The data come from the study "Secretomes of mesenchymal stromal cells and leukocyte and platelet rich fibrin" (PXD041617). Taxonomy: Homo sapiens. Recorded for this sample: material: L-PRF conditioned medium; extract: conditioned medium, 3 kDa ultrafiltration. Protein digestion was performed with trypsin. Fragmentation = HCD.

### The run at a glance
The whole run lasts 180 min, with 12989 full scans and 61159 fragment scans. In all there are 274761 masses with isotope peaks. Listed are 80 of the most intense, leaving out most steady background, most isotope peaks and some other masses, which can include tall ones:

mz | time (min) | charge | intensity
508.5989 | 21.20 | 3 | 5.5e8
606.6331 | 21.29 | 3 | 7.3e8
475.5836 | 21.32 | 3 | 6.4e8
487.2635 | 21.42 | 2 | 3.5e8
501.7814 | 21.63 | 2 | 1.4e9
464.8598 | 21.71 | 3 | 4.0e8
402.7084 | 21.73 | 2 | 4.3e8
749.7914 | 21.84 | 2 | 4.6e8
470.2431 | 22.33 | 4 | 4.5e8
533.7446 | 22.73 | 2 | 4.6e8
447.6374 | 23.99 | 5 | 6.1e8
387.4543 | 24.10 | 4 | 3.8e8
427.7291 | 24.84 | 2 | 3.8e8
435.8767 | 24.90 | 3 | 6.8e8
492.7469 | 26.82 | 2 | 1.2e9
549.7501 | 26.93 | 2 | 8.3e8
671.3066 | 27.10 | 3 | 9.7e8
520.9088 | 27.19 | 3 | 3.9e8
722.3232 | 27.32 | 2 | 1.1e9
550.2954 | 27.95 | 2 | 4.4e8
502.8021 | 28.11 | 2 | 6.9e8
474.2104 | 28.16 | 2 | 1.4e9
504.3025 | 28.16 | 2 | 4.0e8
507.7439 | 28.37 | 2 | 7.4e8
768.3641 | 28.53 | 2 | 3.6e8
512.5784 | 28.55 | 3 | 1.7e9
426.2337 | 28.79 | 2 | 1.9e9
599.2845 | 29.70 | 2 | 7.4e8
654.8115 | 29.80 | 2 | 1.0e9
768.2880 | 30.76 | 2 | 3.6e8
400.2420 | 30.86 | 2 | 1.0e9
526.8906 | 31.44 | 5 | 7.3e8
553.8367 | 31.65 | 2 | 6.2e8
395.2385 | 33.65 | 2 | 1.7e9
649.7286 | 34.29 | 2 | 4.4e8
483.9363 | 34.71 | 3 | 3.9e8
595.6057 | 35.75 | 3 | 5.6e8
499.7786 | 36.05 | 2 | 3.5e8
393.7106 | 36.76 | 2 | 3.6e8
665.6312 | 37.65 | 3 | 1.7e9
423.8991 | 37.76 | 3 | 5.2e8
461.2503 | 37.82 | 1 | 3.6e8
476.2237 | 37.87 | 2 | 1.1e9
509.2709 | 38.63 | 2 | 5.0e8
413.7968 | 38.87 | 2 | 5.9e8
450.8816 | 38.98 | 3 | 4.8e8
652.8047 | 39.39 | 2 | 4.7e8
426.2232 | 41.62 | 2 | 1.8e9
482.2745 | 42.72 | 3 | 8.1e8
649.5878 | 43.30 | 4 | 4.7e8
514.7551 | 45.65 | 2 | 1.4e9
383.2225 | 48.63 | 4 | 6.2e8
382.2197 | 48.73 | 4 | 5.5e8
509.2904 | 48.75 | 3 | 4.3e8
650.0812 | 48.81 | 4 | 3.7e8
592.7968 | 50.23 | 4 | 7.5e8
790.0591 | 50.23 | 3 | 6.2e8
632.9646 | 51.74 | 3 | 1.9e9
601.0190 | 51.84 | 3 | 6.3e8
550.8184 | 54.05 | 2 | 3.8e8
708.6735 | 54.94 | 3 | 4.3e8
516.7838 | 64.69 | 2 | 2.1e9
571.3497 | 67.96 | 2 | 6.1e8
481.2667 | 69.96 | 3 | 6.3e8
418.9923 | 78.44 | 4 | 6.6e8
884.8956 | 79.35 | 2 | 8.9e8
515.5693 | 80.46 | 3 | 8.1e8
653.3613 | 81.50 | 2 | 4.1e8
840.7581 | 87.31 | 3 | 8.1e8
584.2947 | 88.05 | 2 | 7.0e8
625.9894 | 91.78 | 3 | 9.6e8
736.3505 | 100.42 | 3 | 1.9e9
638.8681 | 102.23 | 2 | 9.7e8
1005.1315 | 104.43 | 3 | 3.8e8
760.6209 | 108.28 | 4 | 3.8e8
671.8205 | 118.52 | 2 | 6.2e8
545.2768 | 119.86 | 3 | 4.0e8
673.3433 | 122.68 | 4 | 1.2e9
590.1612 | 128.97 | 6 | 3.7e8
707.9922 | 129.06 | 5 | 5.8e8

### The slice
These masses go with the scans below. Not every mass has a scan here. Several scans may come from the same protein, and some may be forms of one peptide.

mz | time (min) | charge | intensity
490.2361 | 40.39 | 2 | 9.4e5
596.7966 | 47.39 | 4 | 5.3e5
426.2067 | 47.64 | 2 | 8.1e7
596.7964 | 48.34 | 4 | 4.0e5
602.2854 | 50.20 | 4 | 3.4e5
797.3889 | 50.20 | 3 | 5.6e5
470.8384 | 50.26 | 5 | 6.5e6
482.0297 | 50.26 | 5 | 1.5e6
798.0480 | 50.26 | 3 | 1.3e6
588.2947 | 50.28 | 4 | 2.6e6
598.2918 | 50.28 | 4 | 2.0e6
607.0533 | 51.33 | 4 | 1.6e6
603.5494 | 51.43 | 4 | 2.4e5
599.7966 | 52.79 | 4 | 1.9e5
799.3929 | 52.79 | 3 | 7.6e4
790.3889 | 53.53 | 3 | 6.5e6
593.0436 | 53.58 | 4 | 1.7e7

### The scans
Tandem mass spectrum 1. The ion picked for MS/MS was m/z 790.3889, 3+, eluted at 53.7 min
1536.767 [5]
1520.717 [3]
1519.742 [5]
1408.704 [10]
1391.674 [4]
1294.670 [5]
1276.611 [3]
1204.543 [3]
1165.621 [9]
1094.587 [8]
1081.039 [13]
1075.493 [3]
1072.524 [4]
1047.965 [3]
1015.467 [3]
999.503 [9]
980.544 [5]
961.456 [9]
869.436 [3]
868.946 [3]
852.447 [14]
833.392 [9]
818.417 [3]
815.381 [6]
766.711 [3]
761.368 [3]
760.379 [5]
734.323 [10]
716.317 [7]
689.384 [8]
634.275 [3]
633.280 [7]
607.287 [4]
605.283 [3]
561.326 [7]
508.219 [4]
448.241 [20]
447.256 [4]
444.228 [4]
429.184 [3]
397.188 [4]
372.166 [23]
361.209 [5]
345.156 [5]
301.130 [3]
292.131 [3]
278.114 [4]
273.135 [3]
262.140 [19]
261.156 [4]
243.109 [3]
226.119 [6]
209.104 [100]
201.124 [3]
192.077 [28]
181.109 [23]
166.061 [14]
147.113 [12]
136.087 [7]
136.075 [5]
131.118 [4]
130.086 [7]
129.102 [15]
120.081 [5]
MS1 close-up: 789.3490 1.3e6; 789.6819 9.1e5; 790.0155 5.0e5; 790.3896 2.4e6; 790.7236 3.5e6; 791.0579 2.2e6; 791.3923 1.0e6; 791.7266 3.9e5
Fragment ions:
ion	m/z
y(1)	147.113
y(2)	262.140
y(3)	361.209
y(3)^2	181.109
y(4)	448.241
y(5)	561.326
y(6)	689.384
y(7)	852.447
y(8)	980.544
y(9)	1094.587
y(10)	1165.621
y(11)	1294.670
y(12)	1408.704
y(13)	1536.767
y(14)^2	818.417
y(15)^2	868.946
y(18)^2	999.503
y(19)^2	1081.039
y(20)^3	766.711
b(2)	209.104
b(3)	372.166
b(4)	429.184
b(6)	633.280
b(7)	734.323
b(8)	833.392
b(9)	961.456
b(10)	1075.493
b(11)	1204.543
y(1)-H2O	129.102
y(1)-NH3	130.086
y(12)-NH3	1391.674
y(13)-NH3	1519.742
y(13)-NH3^2	760.379
y(19)-NH3^2	1072.524
b(7)-H2O	716.317
b(8)-H2O	815.381
a(6)	605.283
int(TV)	201.124
int(QN)	243.109
int(HY-CO)	273.135
int(YGG)	278.114
int(YQ)	292.131
int(HY)	301.130
Imm-F	120.081
Imm-Y	136.075
Suggested sequence: AHYGGFTVQNEANKYQISVN(deam)K (0.98)

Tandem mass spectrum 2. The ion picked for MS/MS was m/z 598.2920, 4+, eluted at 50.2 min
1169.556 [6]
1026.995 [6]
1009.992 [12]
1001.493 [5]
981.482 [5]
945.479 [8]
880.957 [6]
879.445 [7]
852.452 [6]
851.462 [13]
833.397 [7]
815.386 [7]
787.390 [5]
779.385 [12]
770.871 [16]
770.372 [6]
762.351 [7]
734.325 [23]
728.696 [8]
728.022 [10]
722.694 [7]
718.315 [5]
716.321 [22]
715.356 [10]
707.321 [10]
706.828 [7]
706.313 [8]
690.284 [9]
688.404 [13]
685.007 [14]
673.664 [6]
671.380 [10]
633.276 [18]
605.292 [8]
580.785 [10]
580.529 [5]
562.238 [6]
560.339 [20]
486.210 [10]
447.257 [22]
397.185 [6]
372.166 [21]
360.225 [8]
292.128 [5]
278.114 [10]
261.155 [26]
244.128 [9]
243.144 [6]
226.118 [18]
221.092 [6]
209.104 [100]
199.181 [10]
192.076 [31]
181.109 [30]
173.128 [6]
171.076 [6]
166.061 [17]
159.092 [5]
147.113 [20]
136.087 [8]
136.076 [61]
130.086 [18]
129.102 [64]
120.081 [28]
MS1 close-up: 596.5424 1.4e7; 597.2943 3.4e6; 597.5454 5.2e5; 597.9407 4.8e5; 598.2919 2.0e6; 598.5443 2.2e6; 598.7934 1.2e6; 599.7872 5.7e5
Relative to scan 1, this peptide measures about 20.99 Da heavier. Recurring here: scan 1's b(2), b(3), b(6), b(7), b(8) and y(1). Shifted by that mass, divided by the ion's charge: scan 1's y(15)^2 to 879.445, y(18)^2 to 1009.992.
Fragment ions:
ion	m/z
y(1)	147.113
y(2)	261.155
y(3)	360.225
y(4)	447.257
y(5)	560.339
y(6)	688.404
y(7)	851.462
y(12)^2	715.356
y(13)^2	779.385
y(15)^2	879.445
y(17)^2	981.482
y(18)^2	1009.992
y(18)^3	673.664
y(19)^3	728.022
y(20)^4	580.529
b(2)	209.104
b(3)	372.166
b(5)	486.210
b(6)	633.276
b(7)	734.325
b(8)	833.397
b(13)^2	706.313
y(1)-H2O	129.102
y(1)-NH3	130.086
y(2)-H2O	243.144
y(2)-NH3	244.128
y(6)-NH3	671.380
y(13)-H2O^2	770.372
y(13)-NH3^2	770.871
y(18)-NH3^2	1001.493
b(7)-H2O	716.321
b(8)-H2O	815.386
a(2)	181.109
int(YG)	221.092
int(YGG)	278.114
int(YQ)	292.128
Imm-F	120.081
Imm-Y	136.076
y(20)^4 isotope	580.785
Suggested sequence: AHYGGFTVQNEANKYQISVNK with a sodium ion in place of a proton (+21.982 Da); the site is not settled (0.90)

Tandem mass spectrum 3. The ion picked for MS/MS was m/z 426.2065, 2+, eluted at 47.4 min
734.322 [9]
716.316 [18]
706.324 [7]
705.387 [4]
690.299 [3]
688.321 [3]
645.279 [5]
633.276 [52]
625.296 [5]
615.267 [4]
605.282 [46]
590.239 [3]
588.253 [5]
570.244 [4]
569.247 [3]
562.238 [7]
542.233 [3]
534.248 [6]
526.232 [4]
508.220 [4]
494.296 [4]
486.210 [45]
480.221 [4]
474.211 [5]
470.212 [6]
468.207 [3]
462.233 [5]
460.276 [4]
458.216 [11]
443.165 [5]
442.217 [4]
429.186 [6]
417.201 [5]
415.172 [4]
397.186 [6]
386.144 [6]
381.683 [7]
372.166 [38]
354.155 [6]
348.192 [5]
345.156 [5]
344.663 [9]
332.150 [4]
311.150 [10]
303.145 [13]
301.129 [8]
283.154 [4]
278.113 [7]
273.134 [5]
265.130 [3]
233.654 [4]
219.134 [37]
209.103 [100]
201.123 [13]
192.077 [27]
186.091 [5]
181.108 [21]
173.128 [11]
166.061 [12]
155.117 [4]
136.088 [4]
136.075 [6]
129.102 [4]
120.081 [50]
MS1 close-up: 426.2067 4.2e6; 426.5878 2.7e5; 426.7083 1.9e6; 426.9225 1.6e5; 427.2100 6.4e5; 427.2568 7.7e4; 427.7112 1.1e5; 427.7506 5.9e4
Relative to scan 1, this peptide measures about 1517.75 Da lighter. Recurring here: scan 1's b(2), b(3), b(4), b(6) and b(7).
Fragment ions:
ion	m/z
y(2)	219.134
b(2)	209.103
b(3)	372.166
b(4)	429.186
b(5)	486.210
b(6)	633.276
b(7)	734.322
y(2)-H2O	201.123
y(3)-H2O	348.192
y(5)-H2O	462.233
y(6)-H2O	625.296
y(7)-H2O^2	381.683
b(3)-H2O	354.155
b(6)-H2O	615.267
b(7)-H2O	716.316
a(2)	181.108
a(5)	458.216
a(6)	605.282
a(7)	706.324
precursor-H2O^2	417.201
int(HY-CO)	273.134
int(YGG)	278.113
int(HY)	301.129
int(HYGG)	415.172
Imm-F	120.081
Imm-Y	136.075
Suggested sequence: AHYGGFTV (0.99)

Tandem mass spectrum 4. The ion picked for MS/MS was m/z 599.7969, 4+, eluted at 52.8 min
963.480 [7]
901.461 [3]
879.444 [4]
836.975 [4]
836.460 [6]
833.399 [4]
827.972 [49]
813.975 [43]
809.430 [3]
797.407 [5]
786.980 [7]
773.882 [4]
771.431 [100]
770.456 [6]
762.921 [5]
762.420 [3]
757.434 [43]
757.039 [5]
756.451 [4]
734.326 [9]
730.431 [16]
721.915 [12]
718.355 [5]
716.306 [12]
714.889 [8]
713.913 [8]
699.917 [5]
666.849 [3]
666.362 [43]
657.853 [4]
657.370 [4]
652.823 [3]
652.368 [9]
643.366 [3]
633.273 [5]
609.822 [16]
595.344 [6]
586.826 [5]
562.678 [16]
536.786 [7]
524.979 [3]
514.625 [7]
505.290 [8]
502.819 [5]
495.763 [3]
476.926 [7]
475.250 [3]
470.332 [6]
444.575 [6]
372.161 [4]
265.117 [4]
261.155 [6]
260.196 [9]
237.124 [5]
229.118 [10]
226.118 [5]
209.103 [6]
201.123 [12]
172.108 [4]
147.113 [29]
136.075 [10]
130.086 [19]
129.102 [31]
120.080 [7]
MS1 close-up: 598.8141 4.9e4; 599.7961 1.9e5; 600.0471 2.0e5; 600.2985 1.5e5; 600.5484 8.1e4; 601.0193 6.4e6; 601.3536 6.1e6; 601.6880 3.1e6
Compared with scan 2, the neutral mass is about 6.02 Da heavier. Recurring here: scan 2's b(2), b(3), b(6), b(7), b(8), y(1) and y(2). Shifted by that mass, divided by the ion's charge: that scan's y(12)^2 to 718.355.
Fragment ions:
ion	m/z
y(1)	147.113
y(2)	261.155
y(4)	475.250
y(7)	879.444
y(12)^2	718.355
b(2)	209.103
b(3)	372.161
b(6)	633.273
b(7)	734.326
b(8)	833.399
y(1)-H2O	129.102
y(1)-NH3	130.086
y(8)-NH3^2	495.763
y(11)-NH3^2	652.823
y(13)-NH3^2	773.882
b(7)-H2O	716.306
Imm-F	120.080
Imm-Y	136.075
Suggested sequence: AHYGGFTVQNEANKYQIS(fo)VNK (0.85); other (0.15)

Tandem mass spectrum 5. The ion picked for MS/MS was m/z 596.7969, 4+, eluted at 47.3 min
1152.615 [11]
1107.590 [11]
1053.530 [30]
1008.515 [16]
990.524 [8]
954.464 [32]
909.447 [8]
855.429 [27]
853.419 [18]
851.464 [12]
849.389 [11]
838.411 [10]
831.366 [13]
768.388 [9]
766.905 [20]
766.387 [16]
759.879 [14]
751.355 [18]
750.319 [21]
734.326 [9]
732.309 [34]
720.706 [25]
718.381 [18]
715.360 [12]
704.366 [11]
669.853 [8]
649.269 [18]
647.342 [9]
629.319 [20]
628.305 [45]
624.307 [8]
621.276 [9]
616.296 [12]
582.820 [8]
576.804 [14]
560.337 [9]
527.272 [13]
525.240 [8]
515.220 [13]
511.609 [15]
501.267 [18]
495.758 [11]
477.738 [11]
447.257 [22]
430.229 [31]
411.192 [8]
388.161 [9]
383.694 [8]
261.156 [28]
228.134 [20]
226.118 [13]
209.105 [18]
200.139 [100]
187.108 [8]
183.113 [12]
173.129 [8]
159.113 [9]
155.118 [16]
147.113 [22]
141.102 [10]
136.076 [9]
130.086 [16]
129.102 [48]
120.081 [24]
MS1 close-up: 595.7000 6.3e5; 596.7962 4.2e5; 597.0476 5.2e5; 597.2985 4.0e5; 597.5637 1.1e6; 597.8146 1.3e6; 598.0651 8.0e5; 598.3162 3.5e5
Fragment ions:
ion	m/z
y(1)	147.113
y(2)	261.156
y(4)	447.257
y(5)	560.337
y(7)	851.464
y(10)^2	582.820
y(11)^2	647.342
y(12)^2	704.366
y(13)^2	768.388
y(19)^3	720.706
b(3)	388.161
b(6)	649.269
b(7)	750.319
b(8)	849.389
y(1)-H2O	129.102
y(1)-NH3	130.086
y(4)-NH3	430.229
y(13)-NH3^2	759.879
b(7)-H2O	732.309
b(8)-H2O	831.366
a(6)	621.276
Imm-F	120.081
Imm-Y	136.076
Suggested sequence: AH(ox)YGGFTVQNEANKYQISVNK (0.45); other (0.55)

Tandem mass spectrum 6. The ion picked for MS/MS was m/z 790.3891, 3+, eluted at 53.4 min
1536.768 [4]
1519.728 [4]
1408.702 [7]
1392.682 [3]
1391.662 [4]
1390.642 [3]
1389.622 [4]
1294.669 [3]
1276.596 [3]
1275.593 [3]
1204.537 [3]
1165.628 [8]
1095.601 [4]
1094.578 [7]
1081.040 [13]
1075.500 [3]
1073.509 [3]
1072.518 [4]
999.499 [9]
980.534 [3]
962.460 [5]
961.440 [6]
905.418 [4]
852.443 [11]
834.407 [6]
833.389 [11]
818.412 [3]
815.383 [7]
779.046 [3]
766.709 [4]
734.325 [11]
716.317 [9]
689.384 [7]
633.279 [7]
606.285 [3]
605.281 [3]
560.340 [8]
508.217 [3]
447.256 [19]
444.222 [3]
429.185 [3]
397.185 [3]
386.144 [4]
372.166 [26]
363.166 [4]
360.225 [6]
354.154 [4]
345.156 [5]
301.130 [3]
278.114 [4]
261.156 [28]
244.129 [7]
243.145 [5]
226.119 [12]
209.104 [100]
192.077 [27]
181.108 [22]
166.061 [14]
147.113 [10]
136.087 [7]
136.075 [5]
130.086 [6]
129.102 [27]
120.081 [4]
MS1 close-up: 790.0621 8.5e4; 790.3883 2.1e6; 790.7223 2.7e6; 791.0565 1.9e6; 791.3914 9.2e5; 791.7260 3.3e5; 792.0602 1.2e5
The same precursor as scan 1 and at about the same time. A modification may sit on another residue here, which would move the fragments between the two sites. Recurring here: scan 1's y(10), y(11), y(12), y(13), y(14)^2, y(18)^2, y(19)^2 and y(20)^3.
Fragment ions:
ion	m/z
y(1)	147.113
y(2)	261.156
y(3)	360.225
y(4)	447.256
y(5)	560.340
y(6)	689.384
y(7)	852.443
y(8)	980.534
y(9)	1094.578
y(10)	1165.628
y(11)	1294.669
y(12)	1408.702
y(13)	1536.768
y(14)^2	818.412
y(18)^2	999.499
y(19)^2	1081.040
y(20)^3	766.709
b(2)	209.104
b(3)	372.166
b(4)	429.185
b(6)	633.279
b(7)	734.325
b(8)	833.389
b(9)	961.440
b(10)	1075.500
b(11)	1204.537
b(12)	1275.593
b(13)	1389.622
b(16)^2	905.418
y(1)-H2O	129.102
y(1)-NH3	130.086
y(2)-H2O	243.145
y(2)-NH3	244.129
y(12)-NH3	1391.662
y(13)-NH3	1519.728
y(17)-NH3^2	962.460
y(19)-NH3^2	1072.518
b(3)-H2O	354.154
b(7)-H2O	716.317
b(8)-H2O	815.383
a(2)	181.108
a(6)	605.281
int(YGG)	278.114
int(HY)	301.130
int(GGFT)	363.166
Imm-F	120.081
Imm-Y	136.075
b(12) isotope	1276.596
Suggested sequence: AHYGGFTVQNEANKYQ(deam)ISVNK (0.99)

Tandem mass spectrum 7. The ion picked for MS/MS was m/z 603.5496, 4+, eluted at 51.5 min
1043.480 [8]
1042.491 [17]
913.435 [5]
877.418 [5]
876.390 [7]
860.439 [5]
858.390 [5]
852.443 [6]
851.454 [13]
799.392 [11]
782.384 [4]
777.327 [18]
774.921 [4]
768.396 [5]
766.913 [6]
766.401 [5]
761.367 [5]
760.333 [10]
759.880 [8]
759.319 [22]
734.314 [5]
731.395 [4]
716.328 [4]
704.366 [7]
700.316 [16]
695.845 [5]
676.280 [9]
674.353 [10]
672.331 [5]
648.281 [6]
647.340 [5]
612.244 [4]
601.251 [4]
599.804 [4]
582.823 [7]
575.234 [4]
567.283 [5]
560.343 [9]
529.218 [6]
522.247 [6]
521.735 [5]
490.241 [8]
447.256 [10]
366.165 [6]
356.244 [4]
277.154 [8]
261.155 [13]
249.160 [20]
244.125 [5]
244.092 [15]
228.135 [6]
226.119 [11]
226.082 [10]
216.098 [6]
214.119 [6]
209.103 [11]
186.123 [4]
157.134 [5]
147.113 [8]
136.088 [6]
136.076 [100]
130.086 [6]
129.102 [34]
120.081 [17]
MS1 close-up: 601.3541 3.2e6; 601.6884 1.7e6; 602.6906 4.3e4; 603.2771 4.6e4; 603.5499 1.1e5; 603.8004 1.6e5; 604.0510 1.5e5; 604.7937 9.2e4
Fragment ions:
ion	m/z
y(1)	147.113
y(2)	261.155
y(4)	447.256
y(5)	560.343
y(7)	851.454
y(10)^2	582.823
y(11)^2	647.340
y(12)^2	704.366
y(13)^2	768.396
b(5)	529.218
b(6)	676.280
b(7)	777.327
b(8)	876.390
y(1)-H2O	129.102
y(1)-NH3	130.086
y(2)-NH3	244.125
y(12)-NH3^2	695.845
y(13)-NH3^2	759.880
b(7)-H2O	759.319
b(8)-H2O	858.390
int(VN-CO)	186.123
int(VN)	214.119
int(NE-CO)	216.098
int(NE-H2O)	226.082
int(VQ)	228.135
int(NE)	244.092
Imm-F	120.081
Imm-Y	136.076
Suggested sequence: (carb)-AHYGGFTVQNEANKYQISVNK (0.45); other (0.55)

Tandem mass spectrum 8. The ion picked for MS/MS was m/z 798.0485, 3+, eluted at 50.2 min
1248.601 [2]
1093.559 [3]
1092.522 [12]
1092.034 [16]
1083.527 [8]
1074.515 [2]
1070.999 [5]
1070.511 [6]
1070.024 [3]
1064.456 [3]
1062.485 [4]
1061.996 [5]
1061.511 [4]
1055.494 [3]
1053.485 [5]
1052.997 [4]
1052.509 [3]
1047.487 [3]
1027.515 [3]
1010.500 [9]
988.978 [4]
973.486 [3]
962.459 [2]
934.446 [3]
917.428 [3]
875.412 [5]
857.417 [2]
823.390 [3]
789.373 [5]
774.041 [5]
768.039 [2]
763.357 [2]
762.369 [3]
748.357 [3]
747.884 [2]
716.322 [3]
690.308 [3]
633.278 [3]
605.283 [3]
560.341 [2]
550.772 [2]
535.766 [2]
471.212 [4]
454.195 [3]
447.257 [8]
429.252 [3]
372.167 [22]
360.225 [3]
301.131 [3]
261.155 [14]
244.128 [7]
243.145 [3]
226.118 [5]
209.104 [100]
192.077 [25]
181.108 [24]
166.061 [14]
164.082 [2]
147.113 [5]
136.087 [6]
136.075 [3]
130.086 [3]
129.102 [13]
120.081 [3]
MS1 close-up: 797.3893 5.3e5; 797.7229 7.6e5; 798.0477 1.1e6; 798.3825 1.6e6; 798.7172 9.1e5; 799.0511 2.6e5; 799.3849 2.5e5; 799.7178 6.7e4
Fragment ions:
ion	m/z
y(1)	147.113
y(2)	261.155
y(3)	360.225
y(4)	447.257
y(5)	560.341
y(19)^2	1092.522
b(2)	209.104
b(3)	372.167
b(6)	633.278
y(1)-H2O	129.102
y(1)-NH3	130.086
y(2)-H2O	243.145
y(2)-NH3	244.128
b(7)-H2O	716.322
a(2)	181.108
a(6)	605.283
int(HY)	301.131
Imm-F	120.081
Imm-Y	136.075
Suggested sequence: AHYGGFTVQNEANKYQISVNK and an aluminium ion in place of three protons (+23.958 Da), position not fixed by the fragments (0.40); other (0.60)

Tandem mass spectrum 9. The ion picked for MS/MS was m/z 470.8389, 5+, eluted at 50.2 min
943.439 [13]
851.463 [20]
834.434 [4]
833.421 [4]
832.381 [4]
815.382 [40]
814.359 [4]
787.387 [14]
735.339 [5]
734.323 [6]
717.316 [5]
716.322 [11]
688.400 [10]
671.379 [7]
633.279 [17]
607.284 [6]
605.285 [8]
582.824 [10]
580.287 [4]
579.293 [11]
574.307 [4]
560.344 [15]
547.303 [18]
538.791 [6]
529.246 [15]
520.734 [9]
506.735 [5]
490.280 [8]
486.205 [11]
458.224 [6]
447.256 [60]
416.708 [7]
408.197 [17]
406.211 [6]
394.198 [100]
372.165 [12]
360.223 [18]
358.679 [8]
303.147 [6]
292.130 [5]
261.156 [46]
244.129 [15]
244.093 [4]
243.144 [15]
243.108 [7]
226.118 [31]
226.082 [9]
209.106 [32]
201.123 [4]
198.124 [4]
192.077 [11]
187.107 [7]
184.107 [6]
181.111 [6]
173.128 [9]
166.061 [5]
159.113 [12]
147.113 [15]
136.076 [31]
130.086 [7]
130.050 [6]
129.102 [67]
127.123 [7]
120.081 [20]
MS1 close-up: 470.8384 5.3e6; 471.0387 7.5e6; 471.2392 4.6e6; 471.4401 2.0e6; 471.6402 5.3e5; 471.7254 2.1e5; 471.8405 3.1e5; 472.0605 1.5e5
Compared with scan 1, this peptide measures about 18.99 Da lighter. The peaks in common include scan 1's b(2), b(3), b(6) and y(1).
Fragment ions:
ion	m/z
y(1)	147.113
y(2)	261.156
y(3)	360.223
y(4)	447.256
y(5)	560.344
y(6)	688.400
y(7)	851.463
y(8)^2	490.280
y(9)^2	547.303
y(10)^2	582.824
b(2)	209.106
b(3)	372.165
b(5)	486.205
b(6)	633.279
b(7)	716.322
b(8)	815.382
b(8)^2	408.197
b(9)	943.439
b(10)^2	529.246
y(1)-H2O	129.102
y(1)-NH3	130.086
y(2)-H2O	243.144
y(2)-NH3	244.129
y(6)-NH3	671.379
y(7)-NH3	834.434
y(9)-NH3^2	538.791
y(10)-NH3^2	574.307
b(10)-NH3^2	520.734
a(2)	181.111
a(6)	605.285
a(8)	787.387
int(SV-CO)	159.113
int(IS-CO)	173.128
int(SV)	187.107
int(IS)	201.123
int(NE-H2O)	226.082
int(QN)	243.108
int(NE)	244.093
int(YQ)	292.130
int(NKY)	406.211
Imm-F	120.081
Imm-Y	136.076
Suggested sequence: AHYGGFT(-h2o)VQNEANKYQISVNK (0.70); other (0.30)

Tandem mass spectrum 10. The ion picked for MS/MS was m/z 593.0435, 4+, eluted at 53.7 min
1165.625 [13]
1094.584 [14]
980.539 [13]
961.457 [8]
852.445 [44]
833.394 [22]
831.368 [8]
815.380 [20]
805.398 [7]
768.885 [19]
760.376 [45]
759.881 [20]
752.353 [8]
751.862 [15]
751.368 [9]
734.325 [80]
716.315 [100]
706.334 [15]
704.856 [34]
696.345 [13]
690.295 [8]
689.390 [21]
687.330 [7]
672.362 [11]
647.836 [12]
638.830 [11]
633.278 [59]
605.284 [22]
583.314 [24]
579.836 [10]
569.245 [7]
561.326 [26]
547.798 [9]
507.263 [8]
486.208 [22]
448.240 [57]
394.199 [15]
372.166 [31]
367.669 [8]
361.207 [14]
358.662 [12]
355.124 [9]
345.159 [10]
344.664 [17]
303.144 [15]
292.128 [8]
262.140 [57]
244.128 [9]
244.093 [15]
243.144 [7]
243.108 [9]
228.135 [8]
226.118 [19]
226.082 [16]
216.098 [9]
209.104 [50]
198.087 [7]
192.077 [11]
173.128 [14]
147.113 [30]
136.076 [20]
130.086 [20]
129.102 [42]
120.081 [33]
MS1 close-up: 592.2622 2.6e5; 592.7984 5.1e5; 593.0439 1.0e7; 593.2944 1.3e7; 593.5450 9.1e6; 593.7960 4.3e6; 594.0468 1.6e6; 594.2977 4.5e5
The same neutral mass as scan 1, at another charge and at about the same time. Recurring here: that scan's y(3), y(4), y(5), y(6), y(7), y(8), y(9) and y(10).
Fragment ions:
ion	m/z
y(1)	147.113
y(2)	262.140
y(3)	361.207
y(4)	448.240
y(5)	561.326
y(6)	689.390
y(7)	852.445
y(8)	980.539
y(9)	1094.584
y(9)^2	547.798
y(10)	1165.625
y(10)^2	583.314
y(11)^2	647.836
y(12)^2	704.856
y(13)^2	768.885
b(2)	209.104
b(3)	372.166
b(5)	486.208
b(6)	633.278
b(7)	734.325
b(7)^2	367.669
b(8)	833.394
b(9)	961.457
y(1)-H2O	129.102
y(1)-NH3	130.086
y(2)-H2O	244.128
y(6)-NH3	672.362
y(11)-H2O^2	638.830
y(12)-NH3^2	696.345
y(13)-H2O^2	759.881
y(13)-NH3^2	760.376
b(7)-H2O	716.315
b(7)-H2O^2	358.662
b(8)-H2O	815.380
a(6)	605.284
a(7)	706.334
a(8)	805.398
int(NE-CO)	216.098
int(NE-H2O)	226.082
int(VQ)	228.135
int(QN)	243.108
int(NK)	243.144
int(NE)	244.093
int(YQ)	292.128
Imm-F	120.081
Imm-Y	136.076
Suggested sequence: AHYGGFTVQNEANKYQISVN(deam)K (0.99)

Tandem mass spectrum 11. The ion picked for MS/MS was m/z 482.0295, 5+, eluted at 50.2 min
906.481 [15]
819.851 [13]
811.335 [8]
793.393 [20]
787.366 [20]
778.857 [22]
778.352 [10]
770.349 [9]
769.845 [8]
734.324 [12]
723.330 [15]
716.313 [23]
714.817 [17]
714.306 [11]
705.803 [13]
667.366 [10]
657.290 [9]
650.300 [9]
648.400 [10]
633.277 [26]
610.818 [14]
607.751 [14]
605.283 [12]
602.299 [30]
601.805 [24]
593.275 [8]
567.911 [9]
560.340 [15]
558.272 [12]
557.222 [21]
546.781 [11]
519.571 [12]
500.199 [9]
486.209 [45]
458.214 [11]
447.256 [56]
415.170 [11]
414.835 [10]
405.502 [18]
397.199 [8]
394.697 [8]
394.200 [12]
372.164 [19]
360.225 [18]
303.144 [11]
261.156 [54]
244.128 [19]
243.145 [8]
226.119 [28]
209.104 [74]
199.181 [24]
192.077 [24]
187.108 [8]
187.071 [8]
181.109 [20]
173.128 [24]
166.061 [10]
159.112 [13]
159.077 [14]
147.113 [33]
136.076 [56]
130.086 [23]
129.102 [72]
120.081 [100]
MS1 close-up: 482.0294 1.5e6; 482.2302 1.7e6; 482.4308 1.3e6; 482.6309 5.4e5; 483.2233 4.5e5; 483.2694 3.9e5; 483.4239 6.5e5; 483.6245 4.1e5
Relative to scan 4, this peptide measures about 9.95 Da heavier. Shared peaks include that scan's b(2), b(3), b(6), b(7), y(1) and y(2). Shifted by that mass, divided by the ion's charge: scan 4's y(12)^2 to 723.330.
Fragment ions:
ion	m/z
y(1)	147.113
y(2)	261.156
y(3)	360.225
y(4)	447.256
y(5)	560.340
y(12)^2	723.330
y(13)^2	787.366
y(14)^3	558.272
b(2)	209.104
b(3)	372.164
b(5)	486.209
b(6)	633.277
b(7)	734.324
y(1)-H2O	129.102
y(1)-NH3	130.086
y(2)-H2O	243.145
y(2)-NH3	244.128
y(12)-NH3^2	714.817
y(13)-NH3^2	778.857
b(7)-H2O	716.313
a(2)	181.109
a(5)	458.214
a(6)	605.283
int(SV-CO)	159.112
int(SV)	187.108
int(HYGG)	415.170
Imm-F	120.081
Imm-Y	136.076
Suggested sequence: AHYGGFTVQNEANKYQISVNK with a calcium ion in place of two protons (+37.947 Da); the site is not settled (0.90)

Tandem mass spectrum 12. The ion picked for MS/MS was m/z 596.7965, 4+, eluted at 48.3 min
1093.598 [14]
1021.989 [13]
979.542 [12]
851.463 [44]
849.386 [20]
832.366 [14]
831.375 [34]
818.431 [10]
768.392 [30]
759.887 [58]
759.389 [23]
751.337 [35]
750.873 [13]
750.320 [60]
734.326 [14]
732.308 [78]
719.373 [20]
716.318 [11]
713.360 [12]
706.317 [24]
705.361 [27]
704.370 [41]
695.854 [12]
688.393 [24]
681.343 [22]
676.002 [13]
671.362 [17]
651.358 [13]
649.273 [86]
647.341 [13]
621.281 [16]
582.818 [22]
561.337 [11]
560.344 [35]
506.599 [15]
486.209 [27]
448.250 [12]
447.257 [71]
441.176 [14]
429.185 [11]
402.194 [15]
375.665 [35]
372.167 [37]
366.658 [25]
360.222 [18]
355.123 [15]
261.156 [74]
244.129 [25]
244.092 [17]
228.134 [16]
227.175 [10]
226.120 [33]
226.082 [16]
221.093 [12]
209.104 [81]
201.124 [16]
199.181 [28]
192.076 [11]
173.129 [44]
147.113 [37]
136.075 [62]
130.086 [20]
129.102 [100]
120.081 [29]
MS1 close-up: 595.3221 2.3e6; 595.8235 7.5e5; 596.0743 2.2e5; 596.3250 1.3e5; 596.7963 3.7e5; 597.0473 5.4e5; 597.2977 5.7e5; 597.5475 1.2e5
Fragment ions: none made
Suggested sequence: none found

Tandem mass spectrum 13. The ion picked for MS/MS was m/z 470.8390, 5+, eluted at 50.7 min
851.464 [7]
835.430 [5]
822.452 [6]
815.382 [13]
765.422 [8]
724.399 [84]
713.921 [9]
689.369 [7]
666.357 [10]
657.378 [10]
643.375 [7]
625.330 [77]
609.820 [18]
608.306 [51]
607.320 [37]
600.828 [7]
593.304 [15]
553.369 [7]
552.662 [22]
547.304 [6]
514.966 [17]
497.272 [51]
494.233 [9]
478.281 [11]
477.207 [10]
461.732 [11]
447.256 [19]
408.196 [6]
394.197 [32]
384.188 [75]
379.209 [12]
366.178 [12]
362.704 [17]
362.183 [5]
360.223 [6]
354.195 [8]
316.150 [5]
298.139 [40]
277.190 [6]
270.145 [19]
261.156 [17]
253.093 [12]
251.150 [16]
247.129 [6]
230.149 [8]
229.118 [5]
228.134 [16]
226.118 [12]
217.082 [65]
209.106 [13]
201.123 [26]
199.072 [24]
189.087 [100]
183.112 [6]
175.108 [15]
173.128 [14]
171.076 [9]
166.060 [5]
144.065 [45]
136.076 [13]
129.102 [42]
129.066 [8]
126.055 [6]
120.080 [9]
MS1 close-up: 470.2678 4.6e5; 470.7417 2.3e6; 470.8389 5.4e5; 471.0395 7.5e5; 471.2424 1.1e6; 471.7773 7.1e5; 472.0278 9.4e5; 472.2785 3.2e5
Fragment ions:
ion	m/z
y(2)	261.156
y(3)	360.223
y(4)	447.256
y(7)	851.464
y(9)^2	547.304
b(2)	209.106
b(8)	815.382
b(8)^2	408.196
y(1)-H2O	129.102
Imm-F	120.080
Imm-Y	136.076
Suggested sequence: AHYGGFT(-h2o)VQNEANKYQISVNK (0.35); other (0.65)

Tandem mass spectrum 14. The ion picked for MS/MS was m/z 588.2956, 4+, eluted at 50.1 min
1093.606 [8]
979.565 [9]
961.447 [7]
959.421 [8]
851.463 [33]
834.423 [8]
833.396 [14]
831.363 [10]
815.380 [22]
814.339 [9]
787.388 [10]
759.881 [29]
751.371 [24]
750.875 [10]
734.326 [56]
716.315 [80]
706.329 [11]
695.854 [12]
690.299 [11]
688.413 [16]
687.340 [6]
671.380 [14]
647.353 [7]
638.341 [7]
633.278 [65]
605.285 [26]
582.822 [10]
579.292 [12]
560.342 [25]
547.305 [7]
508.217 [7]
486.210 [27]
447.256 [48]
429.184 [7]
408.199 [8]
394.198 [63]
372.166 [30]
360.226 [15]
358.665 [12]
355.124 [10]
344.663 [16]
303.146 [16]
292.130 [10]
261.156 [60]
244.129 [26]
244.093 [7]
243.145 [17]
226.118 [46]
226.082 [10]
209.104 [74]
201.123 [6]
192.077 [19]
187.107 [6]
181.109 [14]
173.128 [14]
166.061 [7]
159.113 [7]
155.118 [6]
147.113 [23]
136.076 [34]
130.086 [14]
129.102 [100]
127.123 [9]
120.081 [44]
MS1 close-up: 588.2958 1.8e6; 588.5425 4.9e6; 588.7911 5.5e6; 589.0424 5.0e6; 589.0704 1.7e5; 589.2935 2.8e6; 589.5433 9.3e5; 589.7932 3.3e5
Fragment ions: none made
Suggested sequence: none found

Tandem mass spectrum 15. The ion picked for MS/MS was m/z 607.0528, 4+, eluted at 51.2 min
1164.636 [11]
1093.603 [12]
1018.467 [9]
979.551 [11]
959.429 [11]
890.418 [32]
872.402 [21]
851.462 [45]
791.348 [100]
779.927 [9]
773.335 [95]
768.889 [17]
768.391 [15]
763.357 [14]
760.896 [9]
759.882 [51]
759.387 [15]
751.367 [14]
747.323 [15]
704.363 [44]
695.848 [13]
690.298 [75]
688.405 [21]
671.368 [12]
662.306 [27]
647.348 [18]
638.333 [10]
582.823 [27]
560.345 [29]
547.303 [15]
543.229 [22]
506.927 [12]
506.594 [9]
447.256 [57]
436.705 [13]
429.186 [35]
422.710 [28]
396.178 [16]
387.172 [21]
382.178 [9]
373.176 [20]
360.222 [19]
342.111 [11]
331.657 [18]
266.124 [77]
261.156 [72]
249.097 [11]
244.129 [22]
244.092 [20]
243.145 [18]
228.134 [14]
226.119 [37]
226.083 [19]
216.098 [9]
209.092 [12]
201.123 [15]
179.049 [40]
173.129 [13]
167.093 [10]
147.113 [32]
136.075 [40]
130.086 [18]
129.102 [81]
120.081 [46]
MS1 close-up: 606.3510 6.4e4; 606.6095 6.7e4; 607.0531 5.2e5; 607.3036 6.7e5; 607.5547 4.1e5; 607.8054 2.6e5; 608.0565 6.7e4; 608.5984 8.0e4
Fragment ions:
ion	m/z
y(1)	147.113
y(2)	261.156
y(3)	360.222
y(4)	447.256
y(5)	560.345
y(6)	688.405
y(7)	851.462
y(8)	979.551
y(9)	1093.603
y(9)^2	547.303
y(10)	1164.636
y(10)^2	582.823
y(11)^2	647.348
y(12)^2	704.363
y(13)^2	768.391
b(2)	266.124
b(3)	429.186
b(5)	543.229
b(6)	690.298
b(7)	791.348
b(7)^2	396.178
b(8)	890.418
b(9)	1018.467
y(1)-H2O	129.102
y(1)-NH3	130.086
y(2)-H2O	243.145
y(2)-NH3	244.129
y(6)-NH3	671.368
y(11)-H2O^2	638.333
y(12)-NH3^2	695.848
y(13)-H2O^2	759.387
y(13)-NH3^2	759.882
b(7)-H2O	773.335
b(7)-H2O^2	387.172
b(8)-H2O	872.402
b(8)-H2O^2	436.705
a(6)	662.306
a(7)	763.357
int(TV-CO)	173.129
int(TV)	201.123
int(NE-CO)	216.098
int(NE-H2O)	226.083
int(VQ)	228.134
int(NE)	244.092
Imm-F	120.081
Imm-Y	136.075
y(13)^2 isotope	768.889
Suggested sequence: AH(cam)YGGFTVQNEANKYQISVNK (0.45); (cam)-AHYGGFTVQNEANKYQISVNK (0.30); other (0.25)

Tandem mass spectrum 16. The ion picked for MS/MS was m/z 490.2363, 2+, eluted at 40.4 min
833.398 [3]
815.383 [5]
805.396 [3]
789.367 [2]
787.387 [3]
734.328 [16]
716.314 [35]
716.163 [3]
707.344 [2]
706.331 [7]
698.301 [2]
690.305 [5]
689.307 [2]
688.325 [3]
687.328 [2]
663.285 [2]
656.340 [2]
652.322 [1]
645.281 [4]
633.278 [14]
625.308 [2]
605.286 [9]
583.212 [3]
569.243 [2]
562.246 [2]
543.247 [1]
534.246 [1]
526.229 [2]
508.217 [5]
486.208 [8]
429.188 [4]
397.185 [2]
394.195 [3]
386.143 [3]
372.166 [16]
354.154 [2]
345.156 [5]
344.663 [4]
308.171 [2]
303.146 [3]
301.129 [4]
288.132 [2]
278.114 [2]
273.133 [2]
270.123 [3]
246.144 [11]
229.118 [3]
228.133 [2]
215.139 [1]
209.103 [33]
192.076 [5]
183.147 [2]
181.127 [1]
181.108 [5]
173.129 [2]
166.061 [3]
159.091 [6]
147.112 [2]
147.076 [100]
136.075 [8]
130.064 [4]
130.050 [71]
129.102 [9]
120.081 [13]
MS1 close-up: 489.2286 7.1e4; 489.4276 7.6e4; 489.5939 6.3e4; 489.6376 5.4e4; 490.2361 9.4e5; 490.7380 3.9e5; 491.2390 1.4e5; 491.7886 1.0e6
Against scan 3, this peptide measures about 128.06 Da heavier. The peaks in common include scan 3's b(2), b(3), b(4), b(5), b(6) and b(7).
Fragment ions:
ion	m/z
y(1)	147.076
y(2)	246.144
b(2)	209.103
b(3)	372.166
b(4)	429.188
b(5)	486.208
b(6)	633.278
b(7)	734.328
b(8)	833.398
y(1)-NH3	130.050
y(2)-H2O	228.133
y(2)-NH3	229.118
b(3)-H2O	354.154
b(7)-H2O	716.314
b(8)-H2O	815.383
a(2)	181.108
a(6)	605.286
a(7)	706.331
a(8)	805.396
int(HY-CO)	273.133
int(YGG)	278.114
int(HY)	301.129
Imm-F	120.081
Imm-Y	136.075
Suggested sequence: AHYGGFTVQ (0.99)

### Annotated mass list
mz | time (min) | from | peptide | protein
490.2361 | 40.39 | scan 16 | AHYGGFTVQ | FGB
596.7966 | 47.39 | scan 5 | AH(ox)YGGFTVQNEANKYQISVNK (only a guess) | FGB, if the peptide is right
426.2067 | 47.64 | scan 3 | AHYGGFTV | FGB
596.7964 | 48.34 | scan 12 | unlabelled | -
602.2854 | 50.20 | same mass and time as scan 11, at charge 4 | AHYGGFTVQNEANKYQISVNK, carrying a calcium ion in place of two protons (+37.947 Da) at an undetermined site | FGB
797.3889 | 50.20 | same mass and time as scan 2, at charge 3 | AHYGGFTVQNEANKYQISVNK plus a sodium ion in place of a proton (+21.982 Da), site not determined | FGB
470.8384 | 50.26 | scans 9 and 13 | AHYGGFT(-h2o)VQNEANKYQISVNK (uncertain) | FGB, if the peptide is right
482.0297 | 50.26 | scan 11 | AHYGGFTVQNEANKYQISVNK plus a calcium ion in place of two protons (+37.947 Da), site not determined | FGB
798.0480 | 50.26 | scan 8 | AHYGGFTVQNEANKYQISVNK + an aluminium ion in place of three protons (+23.958 Da) (site open) (only a guess) | FGB, if the peptide is right
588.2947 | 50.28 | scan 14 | unlabelled | -
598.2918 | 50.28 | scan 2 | AHYGGFTVQNEANKYQISVNK with a sodium ion in place of a proton (+21.982 Da); the site is not settled | FGB
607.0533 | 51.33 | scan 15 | AH(cam)YGGFTVQNEANKYQISVNK (only a guess) | FGB, if the peptide is right
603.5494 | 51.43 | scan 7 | (carb)-AHYGGFTVQNEANKYQISVNK (only a guess) | FGB, if the peptide is right
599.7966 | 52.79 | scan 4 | AHYGGFTVQNEANKYQIS(fo)VNK | FGB
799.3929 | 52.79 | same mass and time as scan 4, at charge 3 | AHYGGFTVQNEANKYQIS(fo)VNK | FGB
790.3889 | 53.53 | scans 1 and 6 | AHYGGFTVQNEANKYQ(deam)ISVNK | FGB
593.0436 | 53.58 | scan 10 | AHYGGFTVQNEANKYQISVN(deam)K | FGB

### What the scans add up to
- Scans 1, 2, 3, 4, 6, 10, 11 and 16: 3 peptides of Fibrinogen beta chain (FGB, P02675). These scans cover residues 354-374 of its 491 residues. Scans 5, 7, 8, 9, 13 and 15 may belong here too.